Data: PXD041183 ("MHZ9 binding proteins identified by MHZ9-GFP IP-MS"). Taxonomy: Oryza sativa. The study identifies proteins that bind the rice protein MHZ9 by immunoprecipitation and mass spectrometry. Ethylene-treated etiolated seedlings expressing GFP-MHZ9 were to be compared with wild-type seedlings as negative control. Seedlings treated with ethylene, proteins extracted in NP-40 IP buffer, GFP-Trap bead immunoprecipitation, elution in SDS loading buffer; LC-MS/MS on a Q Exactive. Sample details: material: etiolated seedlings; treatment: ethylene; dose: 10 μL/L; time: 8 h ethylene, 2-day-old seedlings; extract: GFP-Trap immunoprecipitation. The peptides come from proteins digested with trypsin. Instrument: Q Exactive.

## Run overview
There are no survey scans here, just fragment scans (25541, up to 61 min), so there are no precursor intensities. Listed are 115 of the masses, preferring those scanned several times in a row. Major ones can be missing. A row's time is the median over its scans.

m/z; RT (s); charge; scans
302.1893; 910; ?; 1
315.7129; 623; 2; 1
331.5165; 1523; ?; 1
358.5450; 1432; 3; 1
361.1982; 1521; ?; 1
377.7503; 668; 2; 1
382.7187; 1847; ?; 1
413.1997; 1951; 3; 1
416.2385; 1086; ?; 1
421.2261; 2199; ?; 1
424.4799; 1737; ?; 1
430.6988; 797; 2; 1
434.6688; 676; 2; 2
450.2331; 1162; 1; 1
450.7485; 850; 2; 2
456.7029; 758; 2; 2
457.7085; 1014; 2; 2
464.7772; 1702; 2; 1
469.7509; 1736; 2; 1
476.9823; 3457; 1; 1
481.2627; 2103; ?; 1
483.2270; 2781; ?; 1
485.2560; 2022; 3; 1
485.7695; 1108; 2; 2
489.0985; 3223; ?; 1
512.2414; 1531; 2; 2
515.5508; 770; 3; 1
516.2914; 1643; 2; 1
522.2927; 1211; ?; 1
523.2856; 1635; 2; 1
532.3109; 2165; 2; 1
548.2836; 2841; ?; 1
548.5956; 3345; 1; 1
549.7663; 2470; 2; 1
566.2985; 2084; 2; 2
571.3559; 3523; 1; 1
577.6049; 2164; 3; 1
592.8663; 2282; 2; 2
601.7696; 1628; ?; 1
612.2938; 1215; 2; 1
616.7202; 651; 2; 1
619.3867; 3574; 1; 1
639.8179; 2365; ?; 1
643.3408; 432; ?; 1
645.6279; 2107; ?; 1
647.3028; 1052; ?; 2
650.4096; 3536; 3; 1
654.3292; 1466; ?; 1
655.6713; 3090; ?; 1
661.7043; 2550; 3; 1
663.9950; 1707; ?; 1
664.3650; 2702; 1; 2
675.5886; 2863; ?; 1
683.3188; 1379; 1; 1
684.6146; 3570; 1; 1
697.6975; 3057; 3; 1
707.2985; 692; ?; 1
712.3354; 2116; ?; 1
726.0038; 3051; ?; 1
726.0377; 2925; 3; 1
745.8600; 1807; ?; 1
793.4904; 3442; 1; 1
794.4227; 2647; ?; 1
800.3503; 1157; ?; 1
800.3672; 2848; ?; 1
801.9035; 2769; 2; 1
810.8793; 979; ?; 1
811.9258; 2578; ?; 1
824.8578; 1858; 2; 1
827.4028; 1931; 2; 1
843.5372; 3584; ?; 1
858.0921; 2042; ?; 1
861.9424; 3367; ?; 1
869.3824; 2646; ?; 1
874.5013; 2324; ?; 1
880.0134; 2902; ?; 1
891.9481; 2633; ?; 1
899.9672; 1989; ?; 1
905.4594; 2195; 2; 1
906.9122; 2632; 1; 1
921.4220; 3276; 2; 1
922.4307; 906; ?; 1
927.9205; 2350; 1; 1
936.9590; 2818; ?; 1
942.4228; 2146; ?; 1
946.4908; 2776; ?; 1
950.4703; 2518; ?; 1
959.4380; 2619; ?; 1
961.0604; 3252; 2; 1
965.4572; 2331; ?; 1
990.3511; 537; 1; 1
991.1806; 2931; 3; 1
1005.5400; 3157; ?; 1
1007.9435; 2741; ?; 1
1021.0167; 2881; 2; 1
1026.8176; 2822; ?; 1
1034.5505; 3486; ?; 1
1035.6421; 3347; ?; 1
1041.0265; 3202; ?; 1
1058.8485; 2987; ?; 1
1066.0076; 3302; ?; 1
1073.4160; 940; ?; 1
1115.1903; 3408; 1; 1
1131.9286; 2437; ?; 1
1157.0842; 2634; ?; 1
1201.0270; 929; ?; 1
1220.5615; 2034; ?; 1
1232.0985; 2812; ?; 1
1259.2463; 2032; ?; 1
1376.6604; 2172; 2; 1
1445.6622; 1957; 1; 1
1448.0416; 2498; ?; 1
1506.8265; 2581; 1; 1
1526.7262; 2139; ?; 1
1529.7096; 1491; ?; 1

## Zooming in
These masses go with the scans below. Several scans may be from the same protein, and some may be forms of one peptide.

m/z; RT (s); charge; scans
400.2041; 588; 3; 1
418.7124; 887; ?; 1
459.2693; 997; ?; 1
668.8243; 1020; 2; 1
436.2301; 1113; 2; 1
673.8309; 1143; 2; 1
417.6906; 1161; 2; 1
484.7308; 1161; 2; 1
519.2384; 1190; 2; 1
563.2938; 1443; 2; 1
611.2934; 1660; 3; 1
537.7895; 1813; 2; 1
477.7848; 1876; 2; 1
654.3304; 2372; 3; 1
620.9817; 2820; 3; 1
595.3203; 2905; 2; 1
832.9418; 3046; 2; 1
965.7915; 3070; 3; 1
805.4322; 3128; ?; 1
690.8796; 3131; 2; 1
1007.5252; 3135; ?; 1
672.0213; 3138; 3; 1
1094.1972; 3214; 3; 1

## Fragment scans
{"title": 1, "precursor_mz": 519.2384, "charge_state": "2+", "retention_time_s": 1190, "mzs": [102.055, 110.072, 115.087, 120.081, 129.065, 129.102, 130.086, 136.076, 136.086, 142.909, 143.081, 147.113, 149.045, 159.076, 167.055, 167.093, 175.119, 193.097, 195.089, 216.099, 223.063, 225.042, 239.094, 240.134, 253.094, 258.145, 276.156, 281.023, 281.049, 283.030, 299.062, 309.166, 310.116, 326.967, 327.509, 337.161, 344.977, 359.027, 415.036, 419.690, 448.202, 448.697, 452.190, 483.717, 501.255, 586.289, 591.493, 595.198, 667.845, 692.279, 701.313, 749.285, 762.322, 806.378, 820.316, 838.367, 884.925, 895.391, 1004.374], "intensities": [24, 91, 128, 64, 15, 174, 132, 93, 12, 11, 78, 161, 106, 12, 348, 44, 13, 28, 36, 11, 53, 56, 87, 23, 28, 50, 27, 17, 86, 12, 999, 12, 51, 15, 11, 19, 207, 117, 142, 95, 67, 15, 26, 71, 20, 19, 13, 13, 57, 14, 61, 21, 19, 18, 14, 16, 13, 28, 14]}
Suggested sequence: AAGHDYFEK
Certainty: near certain
From: Os10g0361000 protein (OSJNBa0058E19.13, A3C3Z3)
Annotated peaks: 102.055 [Imm-E] | 110.072 [Imm-H] | 115.087 [a2+] | 120.081 [Imm-F] | 129.102 [y1-H2O+] | 130.086 [y1-NH3+] | 136.076 [Imm-Y] | 143.081 [b2+] | 147.113 [y1+] | 258.145 [y2-H2O+] | 276.156 [y2+] | 309.166 [a4+] | 310.116 [int(GHD)] | 337.161 [b4+] | 419.690 [y6++] | 448.202 [y7++] | 452.190 [b5+] | 483.717 [y8++] | 586.289 [y4+] | 701.313 [y5+] | 762.322 [b7+] | 838.367 [y6+] | 895.391 [y7+]

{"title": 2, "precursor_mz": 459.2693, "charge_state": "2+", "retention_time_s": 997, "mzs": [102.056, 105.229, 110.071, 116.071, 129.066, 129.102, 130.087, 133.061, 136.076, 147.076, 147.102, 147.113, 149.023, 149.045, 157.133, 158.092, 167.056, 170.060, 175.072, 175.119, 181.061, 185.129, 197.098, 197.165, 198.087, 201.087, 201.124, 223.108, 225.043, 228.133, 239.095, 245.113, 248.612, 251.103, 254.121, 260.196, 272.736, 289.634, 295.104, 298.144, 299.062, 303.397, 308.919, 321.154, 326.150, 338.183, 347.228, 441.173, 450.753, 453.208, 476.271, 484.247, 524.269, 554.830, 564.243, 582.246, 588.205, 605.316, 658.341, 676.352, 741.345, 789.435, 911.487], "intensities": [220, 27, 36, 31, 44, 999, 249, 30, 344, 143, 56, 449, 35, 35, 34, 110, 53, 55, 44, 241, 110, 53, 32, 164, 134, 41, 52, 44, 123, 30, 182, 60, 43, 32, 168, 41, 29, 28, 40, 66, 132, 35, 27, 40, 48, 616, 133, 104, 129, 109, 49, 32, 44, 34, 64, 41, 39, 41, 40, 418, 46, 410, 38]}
Suggested sequence: KLAEESLK
Certainty: near certain
From: Importin-beta N-terminal domain containing protein, expressed (LOC_Os12g38110, Q9ZWR4)
Annotated peaks: 102.056 [Imm-E] | 129.102 [y1-H2O+] | 130.087 [y1-NH3+] | 147.113 [y1+] | 260.196 [y2+] | 347.228 [y3+] | 450.753 [prec-NH3++] | 476.271 [y4+] | 605.316 [y5+] | 658.341 [b6+] | 676.352 [y6+] | 789.435 [y7+]

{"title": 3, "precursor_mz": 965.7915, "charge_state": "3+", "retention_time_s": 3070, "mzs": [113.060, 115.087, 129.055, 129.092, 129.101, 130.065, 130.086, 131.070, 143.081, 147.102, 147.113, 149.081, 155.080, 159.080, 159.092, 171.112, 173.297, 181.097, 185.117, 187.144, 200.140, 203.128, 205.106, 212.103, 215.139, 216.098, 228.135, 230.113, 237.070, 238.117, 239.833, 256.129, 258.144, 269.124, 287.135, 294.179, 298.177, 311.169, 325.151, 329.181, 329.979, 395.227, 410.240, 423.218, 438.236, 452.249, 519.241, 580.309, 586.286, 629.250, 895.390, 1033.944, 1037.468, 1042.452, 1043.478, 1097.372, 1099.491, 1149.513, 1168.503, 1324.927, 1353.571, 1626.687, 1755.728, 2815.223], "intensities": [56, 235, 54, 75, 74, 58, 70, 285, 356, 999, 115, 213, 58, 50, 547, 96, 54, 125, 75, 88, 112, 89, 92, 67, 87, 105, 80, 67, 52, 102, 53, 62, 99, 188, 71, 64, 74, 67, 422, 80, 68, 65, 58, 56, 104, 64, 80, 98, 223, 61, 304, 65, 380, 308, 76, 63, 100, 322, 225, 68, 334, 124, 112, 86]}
Against scan 1, this peptide measures about 1857.89 Da heavier. The peaks in common include scan 1's b2+, y1+, y4+ and y7+.
Suggested sequence: AASGPTLTITNLESWGQMAAGHDYFEK
Certainty: near certain
From: Os10g0361000 protein (OSJNBa0058E19.13, A3C3Z3)
Annotated peaks: 115.087 [a2+] | 129.101 [y1-H2O+] | 130.086 [y1-NH3+] | 143.081 [b2+] | 147.113 [y1+] | 155.080 [int(GP)] | 159.092 [Imm-W] | 187.144 [int(TL-CO)] | 200.140 [int(NL-CO)] | 212.103 [b3-H2O+] | 215.139 [int(TL)] | 216.098 [int(TN)] | 228.135 [int(NL)] | 230.113 [b3+] | 238.117 [int(GPT-H2O)] | 256.129 [int(GPT)] | 258.144 [y2-H2O+] | 269.124 [b4-H2O+] | 287.135 [b4+] | 311.169 [int(ITN-H2O)] | 329.181 [int(ITN)] | 423.218 [y3+] | 519.241 [y9++] | 580.309 [b7-H2O+] | 586.286 [y4+] | 895.390 [y7+] | 1033.944 [y18-NH3++] | 1037.468 [y9+] | 1042.452 [y18++] | 1149.513 [y20++] | 1168.503 [y10+] | 1353.571 [y12+] | 1626.687 [y14+] | 1755.728 [y15+]

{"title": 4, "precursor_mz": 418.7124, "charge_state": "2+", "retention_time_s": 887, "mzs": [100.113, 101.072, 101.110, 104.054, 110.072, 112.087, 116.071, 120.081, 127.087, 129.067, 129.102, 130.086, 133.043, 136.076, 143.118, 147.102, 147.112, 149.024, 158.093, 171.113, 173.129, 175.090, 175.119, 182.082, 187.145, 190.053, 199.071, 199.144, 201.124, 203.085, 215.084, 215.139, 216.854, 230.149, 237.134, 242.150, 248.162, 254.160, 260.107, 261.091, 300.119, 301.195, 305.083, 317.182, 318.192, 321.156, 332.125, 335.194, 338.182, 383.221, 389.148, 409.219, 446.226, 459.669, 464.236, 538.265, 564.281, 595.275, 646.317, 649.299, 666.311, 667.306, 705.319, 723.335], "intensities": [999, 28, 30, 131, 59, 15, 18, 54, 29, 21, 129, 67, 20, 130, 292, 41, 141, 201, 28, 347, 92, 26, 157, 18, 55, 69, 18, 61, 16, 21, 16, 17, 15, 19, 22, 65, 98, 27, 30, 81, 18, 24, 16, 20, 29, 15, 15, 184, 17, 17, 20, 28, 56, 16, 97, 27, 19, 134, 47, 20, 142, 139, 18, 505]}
Suggested sequence: LGAMESTK
Certainty: near certain
From: Importin-beta N-terminal domain containing protein, expressed (LOC_Os12g38110, Q9ZWR4)
Annotated peaks: 101.072 [int(GA-CO)] | 104.054 [Imm-M] | 129.067 [int(GA)] | 129.102 [y1-H2O+] | 130.086 [y1-NH3+] | 143.118 [a2+] | 147.112 [y1+] | 171.113 [b2+] | 175.090 [int(AM-CO)] | 203.085 [int(AM)] | 230.149 [y2-H2O+] | 242.150 [b3+] | 248.162 [y2+] | 260.107 [int(GAM)] | 261.091 [int(ME)] | 317.182 [y3-H2O+] | 332.125 [int(AME)] | 335.194 [y3+] | 389.148 [int(GAME)] | 446.226 [y4-H2O+] | 464.236 [y4+] | 595.275 [y5+] | 666.311 [y6+] | 705.319 [y7-H2O+] | 723.335 [y7+]

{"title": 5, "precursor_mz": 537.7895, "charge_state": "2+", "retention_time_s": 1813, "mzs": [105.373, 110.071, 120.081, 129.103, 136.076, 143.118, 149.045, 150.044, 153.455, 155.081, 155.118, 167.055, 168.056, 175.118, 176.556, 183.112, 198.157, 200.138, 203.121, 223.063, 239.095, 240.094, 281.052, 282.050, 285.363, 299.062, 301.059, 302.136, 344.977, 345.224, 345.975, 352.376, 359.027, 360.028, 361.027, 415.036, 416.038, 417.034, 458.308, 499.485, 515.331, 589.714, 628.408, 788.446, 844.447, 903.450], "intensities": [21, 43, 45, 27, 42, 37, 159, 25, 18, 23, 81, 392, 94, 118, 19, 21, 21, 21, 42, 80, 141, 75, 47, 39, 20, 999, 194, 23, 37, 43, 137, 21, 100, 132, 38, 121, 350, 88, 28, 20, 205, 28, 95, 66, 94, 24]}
Suggested sequence: AGGTC(+57.02)LGLVAR
Certainty: very likely
From: Importin-beta N-terminal domain containing protein, expressed (LOC_Os12g38110, Q9ZWR4)
Annotated peaks: 175.118 [y1+] | 345.224 [y3+] | 458.308 [y4+] | 515.331 [y5+] | 628.408 [y6+] | 788.446 [y7+]

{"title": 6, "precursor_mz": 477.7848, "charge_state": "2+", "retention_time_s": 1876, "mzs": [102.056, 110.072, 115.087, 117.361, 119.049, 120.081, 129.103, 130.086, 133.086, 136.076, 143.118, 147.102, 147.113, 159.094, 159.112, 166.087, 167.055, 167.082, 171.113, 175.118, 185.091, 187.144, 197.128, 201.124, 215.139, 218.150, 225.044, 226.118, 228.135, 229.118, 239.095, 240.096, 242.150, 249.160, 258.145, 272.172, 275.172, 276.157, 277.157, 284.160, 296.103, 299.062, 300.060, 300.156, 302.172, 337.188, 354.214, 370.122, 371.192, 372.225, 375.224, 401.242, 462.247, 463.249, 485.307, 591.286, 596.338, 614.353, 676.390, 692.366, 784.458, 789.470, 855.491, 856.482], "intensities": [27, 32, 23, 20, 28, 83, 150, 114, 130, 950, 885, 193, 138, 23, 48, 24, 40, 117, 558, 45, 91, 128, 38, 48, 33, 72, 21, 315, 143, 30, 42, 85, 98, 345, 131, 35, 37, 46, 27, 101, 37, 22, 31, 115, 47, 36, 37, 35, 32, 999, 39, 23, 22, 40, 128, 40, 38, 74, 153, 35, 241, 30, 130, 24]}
Suggested sequence: VAGIEIPQK
Certainty: near certain
From: Importin-beta N-terminal domain containing protein, expressed (LOC_Os12g38110, Q9ZWR4)
Annotated peaks: 102.056 [Imm-E] | 129.103 [y1-H2O+] | 130.086 [y1-NH3+] | 143.118 [a2+] | 147.113 [y1+] | 171.113 [b2+] | 226.118 [int(PQ)] | 228.135 [b3+] | 242.150 [int(AGI)] | 258.145 [y2-NH3+] | 275.172 [y2+] | 300.156 [int(GIE)] | 354.214 [y3-H2O+] | 371.192 [int(AGIE)] | 372.225 [y3+] | 485.307 [y4+] | 596.338 [y5-H2O+] | 614.353 [y5+] | 784.458 [y7+] | 855.491 [y8+]

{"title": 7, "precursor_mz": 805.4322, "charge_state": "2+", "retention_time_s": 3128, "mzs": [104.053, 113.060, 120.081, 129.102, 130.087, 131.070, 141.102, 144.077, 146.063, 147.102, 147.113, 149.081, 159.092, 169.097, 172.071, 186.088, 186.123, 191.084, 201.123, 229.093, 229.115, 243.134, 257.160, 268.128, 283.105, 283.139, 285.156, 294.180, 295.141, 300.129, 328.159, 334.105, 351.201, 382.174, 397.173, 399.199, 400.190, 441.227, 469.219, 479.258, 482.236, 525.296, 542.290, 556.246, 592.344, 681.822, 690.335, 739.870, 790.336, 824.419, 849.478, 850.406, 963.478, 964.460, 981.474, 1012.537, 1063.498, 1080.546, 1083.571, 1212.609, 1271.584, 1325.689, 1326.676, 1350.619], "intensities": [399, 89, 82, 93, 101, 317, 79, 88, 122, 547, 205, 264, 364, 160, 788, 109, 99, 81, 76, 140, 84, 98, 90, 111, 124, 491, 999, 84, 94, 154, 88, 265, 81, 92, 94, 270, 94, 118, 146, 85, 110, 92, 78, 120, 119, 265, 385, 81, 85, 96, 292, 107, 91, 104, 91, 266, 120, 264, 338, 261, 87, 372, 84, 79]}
Suggested sequence: NGILEAYSGILQGFK
Certainty: near certain
From: Importin-beta N-terminal domain containing protein, expressed (LOC_Os12g38110, Q9ZWR4)
Annotated peaks: 120.081 [Imm-F] | 129.102 [y1-H2O+] | 130.087 [y1-NH3+] | 144.077 [a2+] | 147.113 [y1+] | 172.071 [b2+] | 257.160 [a3+] | 268.128 [b3-NH3+] | 285.156 [b3+] | 294.180 [y2+] | 351.201 [y3+] | 479.258 [y4+] | 542.290 [y10++] | 592.344 [y5+] | 849.478 [y8+] | 1012.537 [y9+] | 1083.571 [y10+] | 1212.609 [y11+] | 1325.689 [y12+]

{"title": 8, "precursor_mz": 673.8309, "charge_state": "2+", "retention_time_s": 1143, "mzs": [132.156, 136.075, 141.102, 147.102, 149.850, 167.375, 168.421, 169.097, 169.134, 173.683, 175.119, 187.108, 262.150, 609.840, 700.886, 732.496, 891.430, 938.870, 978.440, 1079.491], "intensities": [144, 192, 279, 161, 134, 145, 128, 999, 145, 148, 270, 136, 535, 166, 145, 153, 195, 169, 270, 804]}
Suggested sequence: APVTSAEVSQDSR
Certainty: near certain
From: Serine-threonine kinase receptor-associated protein (P0642B07.48-1, Q69X61)
Annotated peaks: 141.102 [a2+] | 169.097 [b2+] | 175.119 [y1+] | 187.108 [int(VS)] | 262.150 [y2+] | 978.440 [y9+] | 1079.491 [y10+]

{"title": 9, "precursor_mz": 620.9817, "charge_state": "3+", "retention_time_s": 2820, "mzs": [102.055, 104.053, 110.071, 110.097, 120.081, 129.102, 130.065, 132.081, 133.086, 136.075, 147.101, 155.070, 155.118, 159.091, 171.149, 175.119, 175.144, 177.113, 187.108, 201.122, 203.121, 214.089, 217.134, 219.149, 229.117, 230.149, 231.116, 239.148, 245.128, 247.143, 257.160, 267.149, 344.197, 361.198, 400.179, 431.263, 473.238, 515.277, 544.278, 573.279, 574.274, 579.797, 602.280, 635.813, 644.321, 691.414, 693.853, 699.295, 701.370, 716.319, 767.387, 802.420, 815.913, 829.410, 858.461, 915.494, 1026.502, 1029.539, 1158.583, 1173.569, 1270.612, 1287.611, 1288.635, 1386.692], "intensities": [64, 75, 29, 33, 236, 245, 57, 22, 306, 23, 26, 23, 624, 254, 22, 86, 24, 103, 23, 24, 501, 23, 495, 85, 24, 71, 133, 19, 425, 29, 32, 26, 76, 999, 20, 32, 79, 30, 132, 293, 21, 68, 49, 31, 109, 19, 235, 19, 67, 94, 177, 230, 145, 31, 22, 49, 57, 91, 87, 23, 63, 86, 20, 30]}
Suggested sequence: VMPFVEENITKPDWR
Certainty: near certain
From: Importin-beta N-terminal domain containing protein, expressed (LOC_Os12g38110, Q9ZWR4)
Annotated peaks: 102.055 [Imm-E] | 104.053 [Imm-M] | 120.081 [Imm-F] | 159.091 [Imm-W] | 175.119 [y1+] | 201.122 [int(VE-CO)] | 203.121 [a2+] | 217.134 [int(PF-CO)] | 219.149 [int(FV-CO)] | 229.117 [int(VE)] | 230.149 [int(TK)] | 231.116 [b2+] | 245.128 [int(PF)] | 247.143 [int(FV)] | 344.197 [int(PFV)] | 361.198 [y2+] | 473.238 [int(PFVE)] | 515.277 [y8++] | 544.278 [y13+++] | 573.279 [y4+] | 579.797 [y9++] | 602.280 [int(PFVEE)] | 635.813 [y10-NH3++] | 644.321 [y10++] | 693.853 [y11++] | 701.370 [y5+] | 716.319 [int(PFVEEN)] | 767.387 [y12++] | 802.420 [y6+] | 815.913 [y13++] | 915.494 [y7+] | 1029.539 [y8+] | 1158.583 [y9+] | 1270.612 [y10-NH3+] | 1386.692 [y11+]

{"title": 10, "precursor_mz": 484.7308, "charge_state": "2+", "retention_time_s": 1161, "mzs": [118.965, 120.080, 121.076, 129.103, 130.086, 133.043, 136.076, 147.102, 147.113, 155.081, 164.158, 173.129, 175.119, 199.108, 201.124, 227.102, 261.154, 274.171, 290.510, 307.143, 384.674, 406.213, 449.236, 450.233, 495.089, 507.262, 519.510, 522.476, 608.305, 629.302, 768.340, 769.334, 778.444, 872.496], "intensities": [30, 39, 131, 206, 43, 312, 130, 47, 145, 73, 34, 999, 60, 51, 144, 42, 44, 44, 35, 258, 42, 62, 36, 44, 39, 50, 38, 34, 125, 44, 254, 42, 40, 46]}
Suggested sequence: SLC(+57.02)TTVC(+57.02)K
Certainty: near certain
From: FGGY carbohydrate kinase domain-containing protein (P0504A05.27-1, Q6ETN0)
Annotated peaks: 129.103 [y1-H2O+] | 130.086 [y1-NH3+] | 133.043 [Imm-C(cam)] | 147.113 [y1+] | 173.129 [a2+] | 201.124 [b2+] | 307.143 [y2+] | 384.674 [y6++] | 406.213 [y3+] | 507.262 [y4+] | 608.305 [y5+] | 768.340 [y6+]

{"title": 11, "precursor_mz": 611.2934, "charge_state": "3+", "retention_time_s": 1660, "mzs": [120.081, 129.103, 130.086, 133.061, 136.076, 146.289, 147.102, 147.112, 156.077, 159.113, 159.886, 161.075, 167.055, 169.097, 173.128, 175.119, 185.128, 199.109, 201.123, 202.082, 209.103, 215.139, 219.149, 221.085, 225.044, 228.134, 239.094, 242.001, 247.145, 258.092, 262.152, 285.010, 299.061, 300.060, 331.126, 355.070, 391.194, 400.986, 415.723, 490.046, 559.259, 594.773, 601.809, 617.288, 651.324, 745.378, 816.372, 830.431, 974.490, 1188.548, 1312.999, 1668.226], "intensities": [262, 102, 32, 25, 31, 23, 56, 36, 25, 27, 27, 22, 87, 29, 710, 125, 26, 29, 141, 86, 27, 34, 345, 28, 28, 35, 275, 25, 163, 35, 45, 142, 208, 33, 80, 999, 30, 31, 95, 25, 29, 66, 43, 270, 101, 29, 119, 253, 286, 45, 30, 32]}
Suggested sequence: SLSNELANEEKPEESR
Certainty: near certain
From: Importin-beta N-terminal domain containing protein, expressed (LOC_Os12g38110, Q9ZWR4)
Annotated peaks: 173.128 [a2+] | 175.119 [y1+] | 201.123 [b2+] | 262.152 [y2+] | 331.126 [int(SNE)] | 391.194 [y3+] | 559.259 [y9++] | 594.773 [y10++] | 617.288 [y5+] | 651.324 [y11++] | 745.378 [y6+] | 816.372 [y14++] | 1188.548 [y10+]

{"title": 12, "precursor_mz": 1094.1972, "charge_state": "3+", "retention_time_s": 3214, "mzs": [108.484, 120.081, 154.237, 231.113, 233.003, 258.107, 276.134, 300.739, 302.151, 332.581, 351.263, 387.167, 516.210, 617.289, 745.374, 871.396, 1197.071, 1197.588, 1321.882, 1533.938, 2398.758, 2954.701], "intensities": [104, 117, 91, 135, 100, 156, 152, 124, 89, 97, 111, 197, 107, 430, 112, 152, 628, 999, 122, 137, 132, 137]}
Suggested sequence: QFQEQNLPGFLFSLSNELANEEKPEESR
Certainty: toss-up
From: Importin-beta N-terminal domain containing protein, expressed (LOC_Os12g38110, Q9ZWR4), if the peptide is right
Annotated peaks: 120.081 [Imm-F] | 258.107 [int(QE)] | 276.134 [b2+] | 302.151 [int(PGF)] | 387.167 [b3-NH3+] | 516.210 [b4-NH3+] | 617.289 [y5+] | 745.374 [y6+] | 871.396 [b7-NH3+] | 1197.071 [y21++]

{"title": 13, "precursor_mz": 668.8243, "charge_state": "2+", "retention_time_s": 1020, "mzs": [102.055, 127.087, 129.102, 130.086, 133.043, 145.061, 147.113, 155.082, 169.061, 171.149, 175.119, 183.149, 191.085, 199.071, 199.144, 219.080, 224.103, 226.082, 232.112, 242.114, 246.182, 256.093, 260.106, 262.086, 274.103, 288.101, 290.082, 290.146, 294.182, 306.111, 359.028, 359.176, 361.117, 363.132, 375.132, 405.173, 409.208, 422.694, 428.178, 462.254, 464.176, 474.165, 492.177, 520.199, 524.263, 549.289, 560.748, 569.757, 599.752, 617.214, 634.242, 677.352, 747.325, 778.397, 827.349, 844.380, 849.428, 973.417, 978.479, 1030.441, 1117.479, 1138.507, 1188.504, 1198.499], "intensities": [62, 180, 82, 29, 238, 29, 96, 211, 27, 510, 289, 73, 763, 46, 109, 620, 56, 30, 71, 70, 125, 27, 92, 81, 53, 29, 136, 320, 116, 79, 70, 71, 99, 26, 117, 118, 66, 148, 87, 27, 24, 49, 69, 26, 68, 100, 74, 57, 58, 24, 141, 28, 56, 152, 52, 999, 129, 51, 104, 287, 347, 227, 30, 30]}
Suggested sequence: VVC(+57.02)EATQSTDVK
Certainty: near certain
From: Importin-beta N-terminal domain containing protein, expressed (LOC_Os12g38110, Q9ZWR4)
Annotated peaks: 102.055 [Imm-E] | 129.102 [y1-H2O+] | 130.086 [y1-NH3+] | 133.043 [Imm-C(cam)] | 147.113 [y1+] | 171.149 [a2+] | 199.144 [b2+] | 246.182 [y2+] | 359.176 [b3+] | 361.117 [int(C(+57.02)EA)] | 462.254 [y4+] | 549.289 [y5+] | 560.748 [y10-H2O++] | 569.757 [y10++] | 677.352 [y6+] | 778.397 [y7+] | 849.428 [y8+] | 978.479 [y9+] | 1138.507 [y10+]

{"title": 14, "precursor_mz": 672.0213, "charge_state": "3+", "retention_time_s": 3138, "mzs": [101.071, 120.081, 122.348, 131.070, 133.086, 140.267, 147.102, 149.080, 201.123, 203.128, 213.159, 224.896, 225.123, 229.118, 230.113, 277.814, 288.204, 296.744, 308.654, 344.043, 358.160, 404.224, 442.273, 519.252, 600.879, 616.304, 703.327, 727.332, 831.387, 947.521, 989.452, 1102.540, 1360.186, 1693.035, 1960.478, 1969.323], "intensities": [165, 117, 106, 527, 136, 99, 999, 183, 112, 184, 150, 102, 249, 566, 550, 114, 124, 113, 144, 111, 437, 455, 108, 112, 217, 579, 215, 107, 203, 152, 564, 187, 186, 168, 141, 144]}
Suggested sequence: (+42.01)-SLDITQVLLSAQSPDGATR
Certainty: very likely
From: Importin-beta N-terminal domain containing protein, expressed (LOC_Os12g38110, Q9ZWR4)
Annotated peaks: 101.071 [Imm-Q] | 225.123 [b2-H2O+] | 230.113 [int(GAT)] | 308.654 [y6++] | 358.160 [b3+] | 404.224 [y4+] | 519.252 [y5+] | 616.304 [y6+] | 703.327 [y7+] | 831.387 [y8+] | 989.452 [y10+] | 1102.540 [y11+]

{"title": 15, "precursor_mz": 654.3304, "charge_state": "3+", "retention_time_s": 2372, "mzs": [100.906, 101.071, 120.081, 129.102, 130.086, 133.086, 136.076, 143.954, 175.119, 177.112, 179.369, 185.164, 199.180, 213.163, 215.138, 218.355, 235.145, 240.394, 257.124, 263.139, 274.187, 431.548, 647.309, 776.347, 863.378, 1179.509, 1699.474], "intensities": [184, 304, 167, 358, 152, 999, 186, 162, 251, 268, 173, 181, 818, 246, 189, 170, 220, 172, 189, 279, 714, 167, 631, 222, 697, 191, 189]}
Suggested sequence: ILTAVVQGMNASEGNSDVR
Certainty: very likely
From: Importin-beta N-terminal domain containing protein, expressed (LOC_Os12g38110, Q9ZWR4)
Annotated peaks: 101.071 [Imm-Q] | 175.119 [y1+] | 199.180 [a2+] | 215.138 [int(LT)] | 274.187 [y2+] | 647.309 [y6+] | 776.347 [y7+] | 863.378 [y8+] | 1179.509 [y11+]

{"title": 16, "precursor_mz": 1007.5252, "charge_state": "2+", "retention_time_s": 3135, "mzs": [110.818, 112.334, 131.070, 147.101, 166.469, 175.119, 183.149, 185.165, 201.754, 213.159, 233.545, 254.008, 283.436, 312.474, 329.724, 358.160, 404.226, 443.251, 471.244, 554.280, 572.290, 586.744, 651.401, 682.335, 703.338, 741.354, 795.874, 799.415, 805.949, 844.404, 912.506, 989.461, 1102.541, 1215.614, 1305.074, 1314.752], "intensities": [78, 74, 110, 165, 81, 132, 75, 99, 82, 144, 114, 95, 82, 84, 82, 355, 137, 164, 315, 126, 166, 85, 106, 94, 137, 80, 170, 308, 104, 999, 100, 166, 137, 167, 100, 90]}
Same neutral mass as scan 14, at another charge and at about the same time. The peaks in common include that scan's b3+, y4+, y7+, y10+ and y11+.
Suggested sequence: (+42.01)-SLDITQVLLSAQSPDGATR
Certainty: near certain
From: Importin-beta N-terminal domain containing protein, expressed (LOC_Os12g38110, Q9ZWR4)
Annotated peaks: 175.119 [y1+] | 185.165 [int(VL-CO)] | 213.159 [int(VL)] | 358.160 [b3+] | 404.226 [y4+] | 443.251 [a4+] | 471.244 [b4+] | 554.280 [b5-H2O+] | 572.290 [b5+] | 682.335 [b6-H2O+] | 703.338 [y7+] | 799.415 [b7+] | 912.506 [b8+] | 989.461 [y10+] | 1102.541 [y11+] | 1215.614 [y12+]

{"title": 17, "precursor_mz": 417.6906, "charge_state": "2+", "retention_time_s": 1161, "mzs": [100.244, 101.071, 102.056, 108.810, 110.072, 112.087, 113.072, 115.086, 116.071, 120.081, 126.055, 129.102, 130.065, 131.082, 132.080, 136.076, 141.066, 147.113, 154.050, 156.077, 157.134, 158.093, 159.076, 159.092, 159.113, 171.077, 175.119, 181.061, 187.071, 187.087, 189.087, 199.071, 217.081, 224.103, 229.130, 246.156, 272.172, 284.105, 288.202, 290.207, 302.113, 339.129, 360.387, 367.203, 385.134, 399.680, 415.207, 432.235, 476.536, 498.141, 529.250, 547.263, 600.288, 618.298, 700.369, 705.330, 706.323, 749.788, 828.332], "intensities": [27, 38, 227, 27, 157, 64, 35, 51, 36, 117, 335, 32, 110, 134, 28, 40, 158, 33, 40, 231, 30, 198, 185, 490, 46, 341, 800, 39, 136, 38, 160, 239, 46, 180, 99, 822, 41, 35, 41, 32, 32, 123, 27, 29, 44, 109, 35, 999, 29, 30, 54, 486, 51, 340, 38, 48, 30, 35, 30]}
Suggested sequence: ESADWAR
Certainty: near certain
From: Importin-beta N-terminal domain containing protein, expressed (LOC_Os12g38110, Q9ZWR4)
Annotated peaks: 102.056 [a1+] | 112.087 [Imm-R-NH3] | 131.082 [int(SA-CO)] | 141.066 [int(SA-H2O)] | 158.093 [y1-NH3+] | 159.076 [int(SA)] | 159.092 [Imm-W] | 175.119 [y1+] | 187.071 [int(AD)] | 189.087 [a2+] | 199.071 [b2-H2O+] | 217.081 [b2+] | 229.130 [y2-NH3+] | 246.156 [y2+] | 302.113 [int(DW)] | 385.134 [b4-H2O+] | 415.207 [y3-NH3+] | 432.235 [y3+] | 529.250 [y4-H2O+] | 547.263 [y4+] | 600.288 [y5-H2O+] | 618.298 [y5+] | 705.330 [y6+]

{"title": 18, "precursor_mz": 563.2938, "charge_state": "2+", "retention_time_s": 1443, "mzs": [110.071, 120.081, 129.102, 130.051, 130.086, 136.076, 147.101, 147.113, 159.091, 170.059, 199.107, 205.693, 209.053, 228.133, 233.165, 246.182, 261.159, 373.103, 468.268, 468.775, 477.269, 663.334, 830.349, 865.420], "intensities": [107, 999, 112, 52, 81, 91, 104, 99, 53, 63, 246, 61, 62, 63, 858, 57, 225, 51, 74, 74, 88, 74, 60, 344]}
Suggested sequence: FITTADGSSVK
Certainty: near certain
From: Serine-threonine kinase receptor-associated protein (P0642B07.48-1, Q69X61)
Annotated peaks: 120.081 [Imm-F] | 129.102 [y1-H2O+] | 130.086 [y1-NH3+] | 147.113 [y1+] | 233.165 [a2+] | 246.182 [y2+] | 261.159 [b2+] | 477.269 [y5+] | 663.334 [y7+] | 865.420 [y9+]

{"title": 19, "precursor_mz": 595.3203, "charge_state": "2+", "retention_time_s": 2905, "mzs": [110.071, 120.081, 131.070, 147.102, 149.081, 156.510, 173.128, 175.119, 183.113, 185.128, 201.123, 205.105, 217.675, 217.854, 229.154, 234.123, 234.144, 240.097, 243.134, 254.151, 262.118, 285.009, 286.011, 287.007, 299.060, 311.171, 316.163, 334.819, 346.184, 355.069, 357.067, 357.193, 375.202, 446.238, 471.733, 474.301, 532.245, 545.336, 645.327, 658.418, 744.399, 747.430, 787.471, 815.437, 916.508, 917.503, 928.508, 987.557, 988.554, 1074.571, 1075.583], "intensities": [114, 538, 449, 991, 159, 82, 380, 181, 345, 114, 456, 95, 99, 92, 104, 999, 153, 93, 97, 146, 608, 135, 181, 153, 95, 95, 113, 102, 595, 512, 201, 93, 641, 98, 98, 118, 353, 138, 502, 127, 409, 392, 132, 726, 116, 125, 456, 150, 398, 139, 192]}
Suggested sequence: NFLAVLADNGR
Certainty: near certain
From: Os06g0646500 protein (Os06g0646500, Q0DAL0)
Annotated peaks: 120.081 [Imm-F] | 175.119 [y1+] | 185.128 [int(LA)] | 234.123 [a2+] | 262.118 [b2+] | 346.184 [y3+] | 357.193 [b3-H2O+] | 375.202 [b3+] | 446.238 [b4+] | 532.245 [y5+] | 645.327 [y6+] | 744.399 [y7+] | 815.437 [y8+] | 928.508 [y9+] | 1075.583 [y10+]

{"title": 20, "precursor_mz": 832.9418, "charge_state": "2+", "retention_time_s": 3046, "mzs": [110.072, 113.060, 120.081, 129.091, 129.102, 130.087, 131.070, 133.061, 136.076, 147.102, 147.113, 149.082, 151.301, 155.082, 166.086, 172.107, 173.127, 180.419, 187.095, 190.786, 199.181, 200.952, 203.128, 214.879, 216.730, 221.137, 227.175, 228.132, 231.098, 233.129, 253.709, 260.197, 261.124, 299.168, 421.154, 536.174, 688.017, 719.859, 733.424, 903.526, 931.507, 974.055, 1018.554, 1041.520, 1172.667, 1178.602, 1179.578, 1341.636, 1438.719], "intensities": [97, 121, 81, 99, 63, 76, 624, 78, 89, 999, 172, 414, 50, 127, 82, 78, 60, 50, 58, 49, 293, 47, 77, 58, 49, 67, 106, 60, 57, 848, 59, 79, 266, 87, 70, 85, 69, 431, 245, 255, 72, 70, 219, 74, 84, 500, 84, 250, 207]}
Suggested sequence: ILPYC(+57.02)DGIMTQLLK
Certainty: near certain
From: Importin-beta N-terminal domain containing protein, expressed (LOC_Os12g38110, Q9ZWR4)
Annotated peaks: 129.102 [y1-H2O+] | 130.087 [y1-NH3+] | 136.076 [Imm-Y] | 147.113 [y1+] | 199.181 [a2+] | 227.175 [b2+] | 260.197 [y2+] | 421.154 [int(PYC(+57.02))] | 719.859 [y12++] | 733.424 [y6+] | 903.526 [y8+] | 1018.554 [y9+] | 1178.602 [y10+] | 1341.636 [y11+] | 1438.719 [y12+]

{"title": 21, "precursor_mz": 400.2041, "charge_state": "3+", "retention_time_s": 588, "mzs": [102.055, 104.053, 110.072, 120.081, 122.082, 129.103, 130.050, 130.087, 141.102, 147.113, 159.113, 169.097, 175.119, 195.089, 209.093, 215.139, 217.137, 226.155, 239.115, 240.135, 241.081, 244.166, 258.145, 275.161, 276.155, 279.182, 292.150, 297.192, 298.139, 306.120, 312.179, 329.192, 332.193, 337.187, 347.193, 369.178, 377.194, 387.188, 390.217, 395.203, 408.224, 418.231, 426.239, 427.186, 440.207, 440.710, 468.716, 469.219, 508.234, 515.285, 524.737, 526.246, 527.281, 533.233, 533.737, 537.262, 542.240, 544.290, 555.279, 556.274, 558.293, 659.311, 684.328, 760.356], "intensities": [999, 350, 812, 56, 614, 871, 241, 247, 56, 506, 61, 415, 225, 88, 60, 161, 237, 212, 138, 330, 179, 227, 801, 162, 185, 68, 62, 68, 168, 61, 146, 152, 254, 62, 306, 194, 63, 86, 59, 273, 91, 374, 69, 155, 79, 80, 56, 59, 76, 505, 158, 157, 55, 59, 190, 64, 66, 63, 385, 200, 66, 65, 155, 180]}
Suggested sequence: KPAEEEPAAEK
Certainty: near certain
From: Histone H2B.3 (H2B.3, Q94JJ7) (or a close relative)
Annotated peaks: 102.055 [Imm-E] | 129.103 [y1-H2O+] | 130.087 [y1-NH3+] | 147.113 [y1+] | 226.155 [b2+] | 240.135 [int(PAA)] | 258.145 [y5++] | 276.155 [y2+] | 279.182 [b3-H2O+] | 297.192 [b3+] | 298.139 [int(PAE)] | 347.193 [y3+] | 369.178 [int(EPAA)] | 387.188 [y7++] | 408.224 [b4-H2O+] | 418.231 [y4+] | 426.239 [b4+] | 427.186 [int(PAEE)] | 515.285 [y5+] | 527.281 [a5+] | 537.262 [b5-H2O+] | 555.279 [b5+] | 684.328 [b6+]

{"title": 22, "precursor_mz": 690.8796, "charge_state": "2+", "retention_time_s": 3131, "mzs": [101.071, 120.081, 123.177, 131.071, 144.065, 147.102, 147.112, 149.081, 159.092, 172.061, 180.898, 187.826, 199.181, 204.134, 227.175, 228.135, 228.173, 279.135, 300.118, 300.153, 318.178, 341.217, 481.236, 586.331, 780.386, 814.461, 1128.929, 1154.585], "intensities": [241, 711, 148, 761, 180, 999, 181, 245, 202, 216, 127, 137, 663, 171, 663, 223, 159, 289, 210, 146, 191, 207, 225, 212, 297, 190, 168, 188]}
Suggested sequence: ILNFLDALYNGK
Certainty: near certain
From: Importin-beta N-terminal domain containing protein, expressed (LOC_Os12g38110, Q9ZWR4)
Annotated peaks: 120.081 [Imm-F] | 147.112 [y1+] | 199.181 [a2+] | 204.134 [y2+] | 227.175 [b2+] | 228.135 [int(LN)] | 300.153 [int(LDA)] | 318.178 [y3+] | 341.217 [b3+] | 481.236 [y4+] | 780.386 [y7+] | 1154.585 [y10+]

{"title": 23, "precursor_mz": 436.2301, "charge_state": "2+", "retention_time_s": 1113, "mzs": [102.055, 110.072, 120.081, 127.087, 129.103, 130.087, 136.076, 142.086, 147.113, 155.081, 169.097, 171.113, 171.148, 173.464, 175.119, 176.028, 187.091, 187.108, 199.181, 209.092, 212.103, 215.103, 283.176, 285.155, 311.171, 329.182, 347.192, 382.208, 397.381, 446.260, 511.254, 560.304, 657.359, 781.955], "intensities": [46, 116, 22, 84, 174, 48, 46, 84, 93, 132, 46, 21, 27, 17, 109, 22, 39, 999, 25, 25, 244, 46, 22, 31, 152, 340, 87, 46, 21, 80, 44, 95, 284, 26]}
Suggested sequence: DVPNVAEK
Certainty: near certain
From: Importin-beta N-terminal domain containing protein, expressed (LOC_Os12g38110, Q9ZWR4)
Annotated peaks: 102.055 [Imm-E] | 129.103 [y1-H2O+] | 130.087 [y1-NH3+] | 147.113 [y1+] | 171.113 [int(VA)] | 187.108 [a2+] | 212.103 [int(PN)] | 215.103 [b2+] | 285.155 [int(NVA)] | 311.171 [int(VPN)] | 329.182 [y6++] | 347.192 [y3+] | 382.208 [int(PNVA)] | 446.260 [y4+] | 511.254 [int(PNVAE)] | 560.304 [y5+] | 657.359 [y6+]

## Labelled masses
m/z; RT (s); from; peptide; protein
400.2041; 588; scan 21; KPAEEEPAAEK; H2B.3 (or a close relative)
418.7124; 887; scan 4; LGAMESTK; Importin-beta N-terminal domain containing protein, expressed (Q9ZWR4)
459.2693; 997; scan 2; KLAEESLK; Importin-beta N-terminal domain containing protein, expressed (Q9ZWR4)
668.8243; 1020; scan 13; VVC(+57.02)EATQSTDVK; Importin-beta N-terminal domain containing protein, expressed (Q9ZWR4)
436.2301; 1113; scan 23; DVPNVAEK; Importin-beta N-terminal domain containing protein, expressed (Q9ZWR4)
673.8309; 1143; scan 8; APVTSAEVSQDSR; Serine-threonine kinase receptor-associated protein (Q69X61)
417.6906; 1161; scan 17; ESADWAR; Importin-beta N-terminal domain containing protein, expressed (Q9ZWR4)
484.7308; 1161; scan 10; SLC(+57.02)TTVC(+57.02)K; FGGY carbohydrate kinase domain-containing protein (Q6ETN0)
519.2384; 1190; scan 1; AAGHDYFEK; Os10g0361000 protein (A3C3Z3)
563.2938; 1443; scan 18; FITTADGSSVK; Serine-threonine kinase receptor-associated protein (Q69X61)
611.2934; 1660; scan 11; SLSNELANEEKPEESR; Importin-beta N-terminal domain containing protein, expressed (Q9ZWR4)
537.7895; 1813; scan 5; AGGTC(+57.02)LGLVAR; Importin-beta N-terminal domain containing protein, expressed (Q9ZWR4)
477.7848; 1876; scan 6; VAGIEIPQK; Importin-beta N-terminal domain containing protein, expressed (Q9ZWR4)
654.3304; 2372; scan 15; ILTAVVQGMNASEGNSDVR; Importin-beta N-terminal domain containing protein, expressed (Q9ZWR4)
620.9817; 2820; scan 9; VMPFVEENITKPDWR; Importin-beta N-terminal domain containing protein, expressed (Q9ZWR4)
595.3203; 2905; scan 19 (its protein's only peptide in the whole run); NFLAVLADNGR; Os06g0646500 protein (Q0DAL0) (rests on one peptide)
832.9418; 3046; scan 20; ILPYC(+57.02)DGIMTQLLK; Importin-beta N-terminal domain containing protein, expressed (Q9ZWR4)
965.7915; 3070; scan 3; AASGPTLTITNLESWGQMAAGHDYFEK; Os10g0361000 protein (A3C3Z3)
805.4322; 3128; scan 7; NGILEAYSGILQGFK; Importin-beta N-terminal domain containing protein, expressed (Q9ZWR4)
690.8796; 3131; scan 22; ILNFLDALYNGK; Importin-beta N-terminal domain containing protein, expressed (Q9ZWR4)
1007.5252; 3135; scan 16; (+42.01)-SLDITQVLLSAQSPDGATR; Importin-beta N-terminal domain containing protein, expressed (Q9ZWR4)
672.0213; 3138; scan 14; (+42.01)-SLDITQVLLSAQSPDGATR; Importin-beta N-terminal domain containing protein, expressed (Q9ZWR4)
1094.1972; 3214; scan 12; QFQEQNLPGFLFSLSNELANEEKPEESR (uncertain); Importin-beta N-terminal domain containing protein, expressed (Q9ZWR4), if the peptide is right

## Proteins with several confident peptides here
- Scans 1 and 3: 2 peptides of Os10g0361000 protein (OSJNBa0058E19.13, A3C3Z3). These scans cover residues 54-80 of its 164 residues.
- Scans 2, 4, 5, 6, 7, 9, 11, 13, 14, 15, 16, 17, 20, 22 and 23: 14 peptides of Importin-beta N-terminal domain containing protein, expressed (LOC_Os12g38110, Q9ZWR4). These scans cover residues 2-28, 41-56, 119-127, 175-193, 223-234, 348-358, 368-382, 470-477, 592-599, 685-698, 765-779, 794-805 and 857-863 of its 872 residues. Scan 12 may belong here too.
- Scans 8 and 18: 2 peptides of Serine-threonine kinase receptor-associated protein (P0642B07.48-1, Q69X61). These scans cover residues 188-211 of its 345 residues.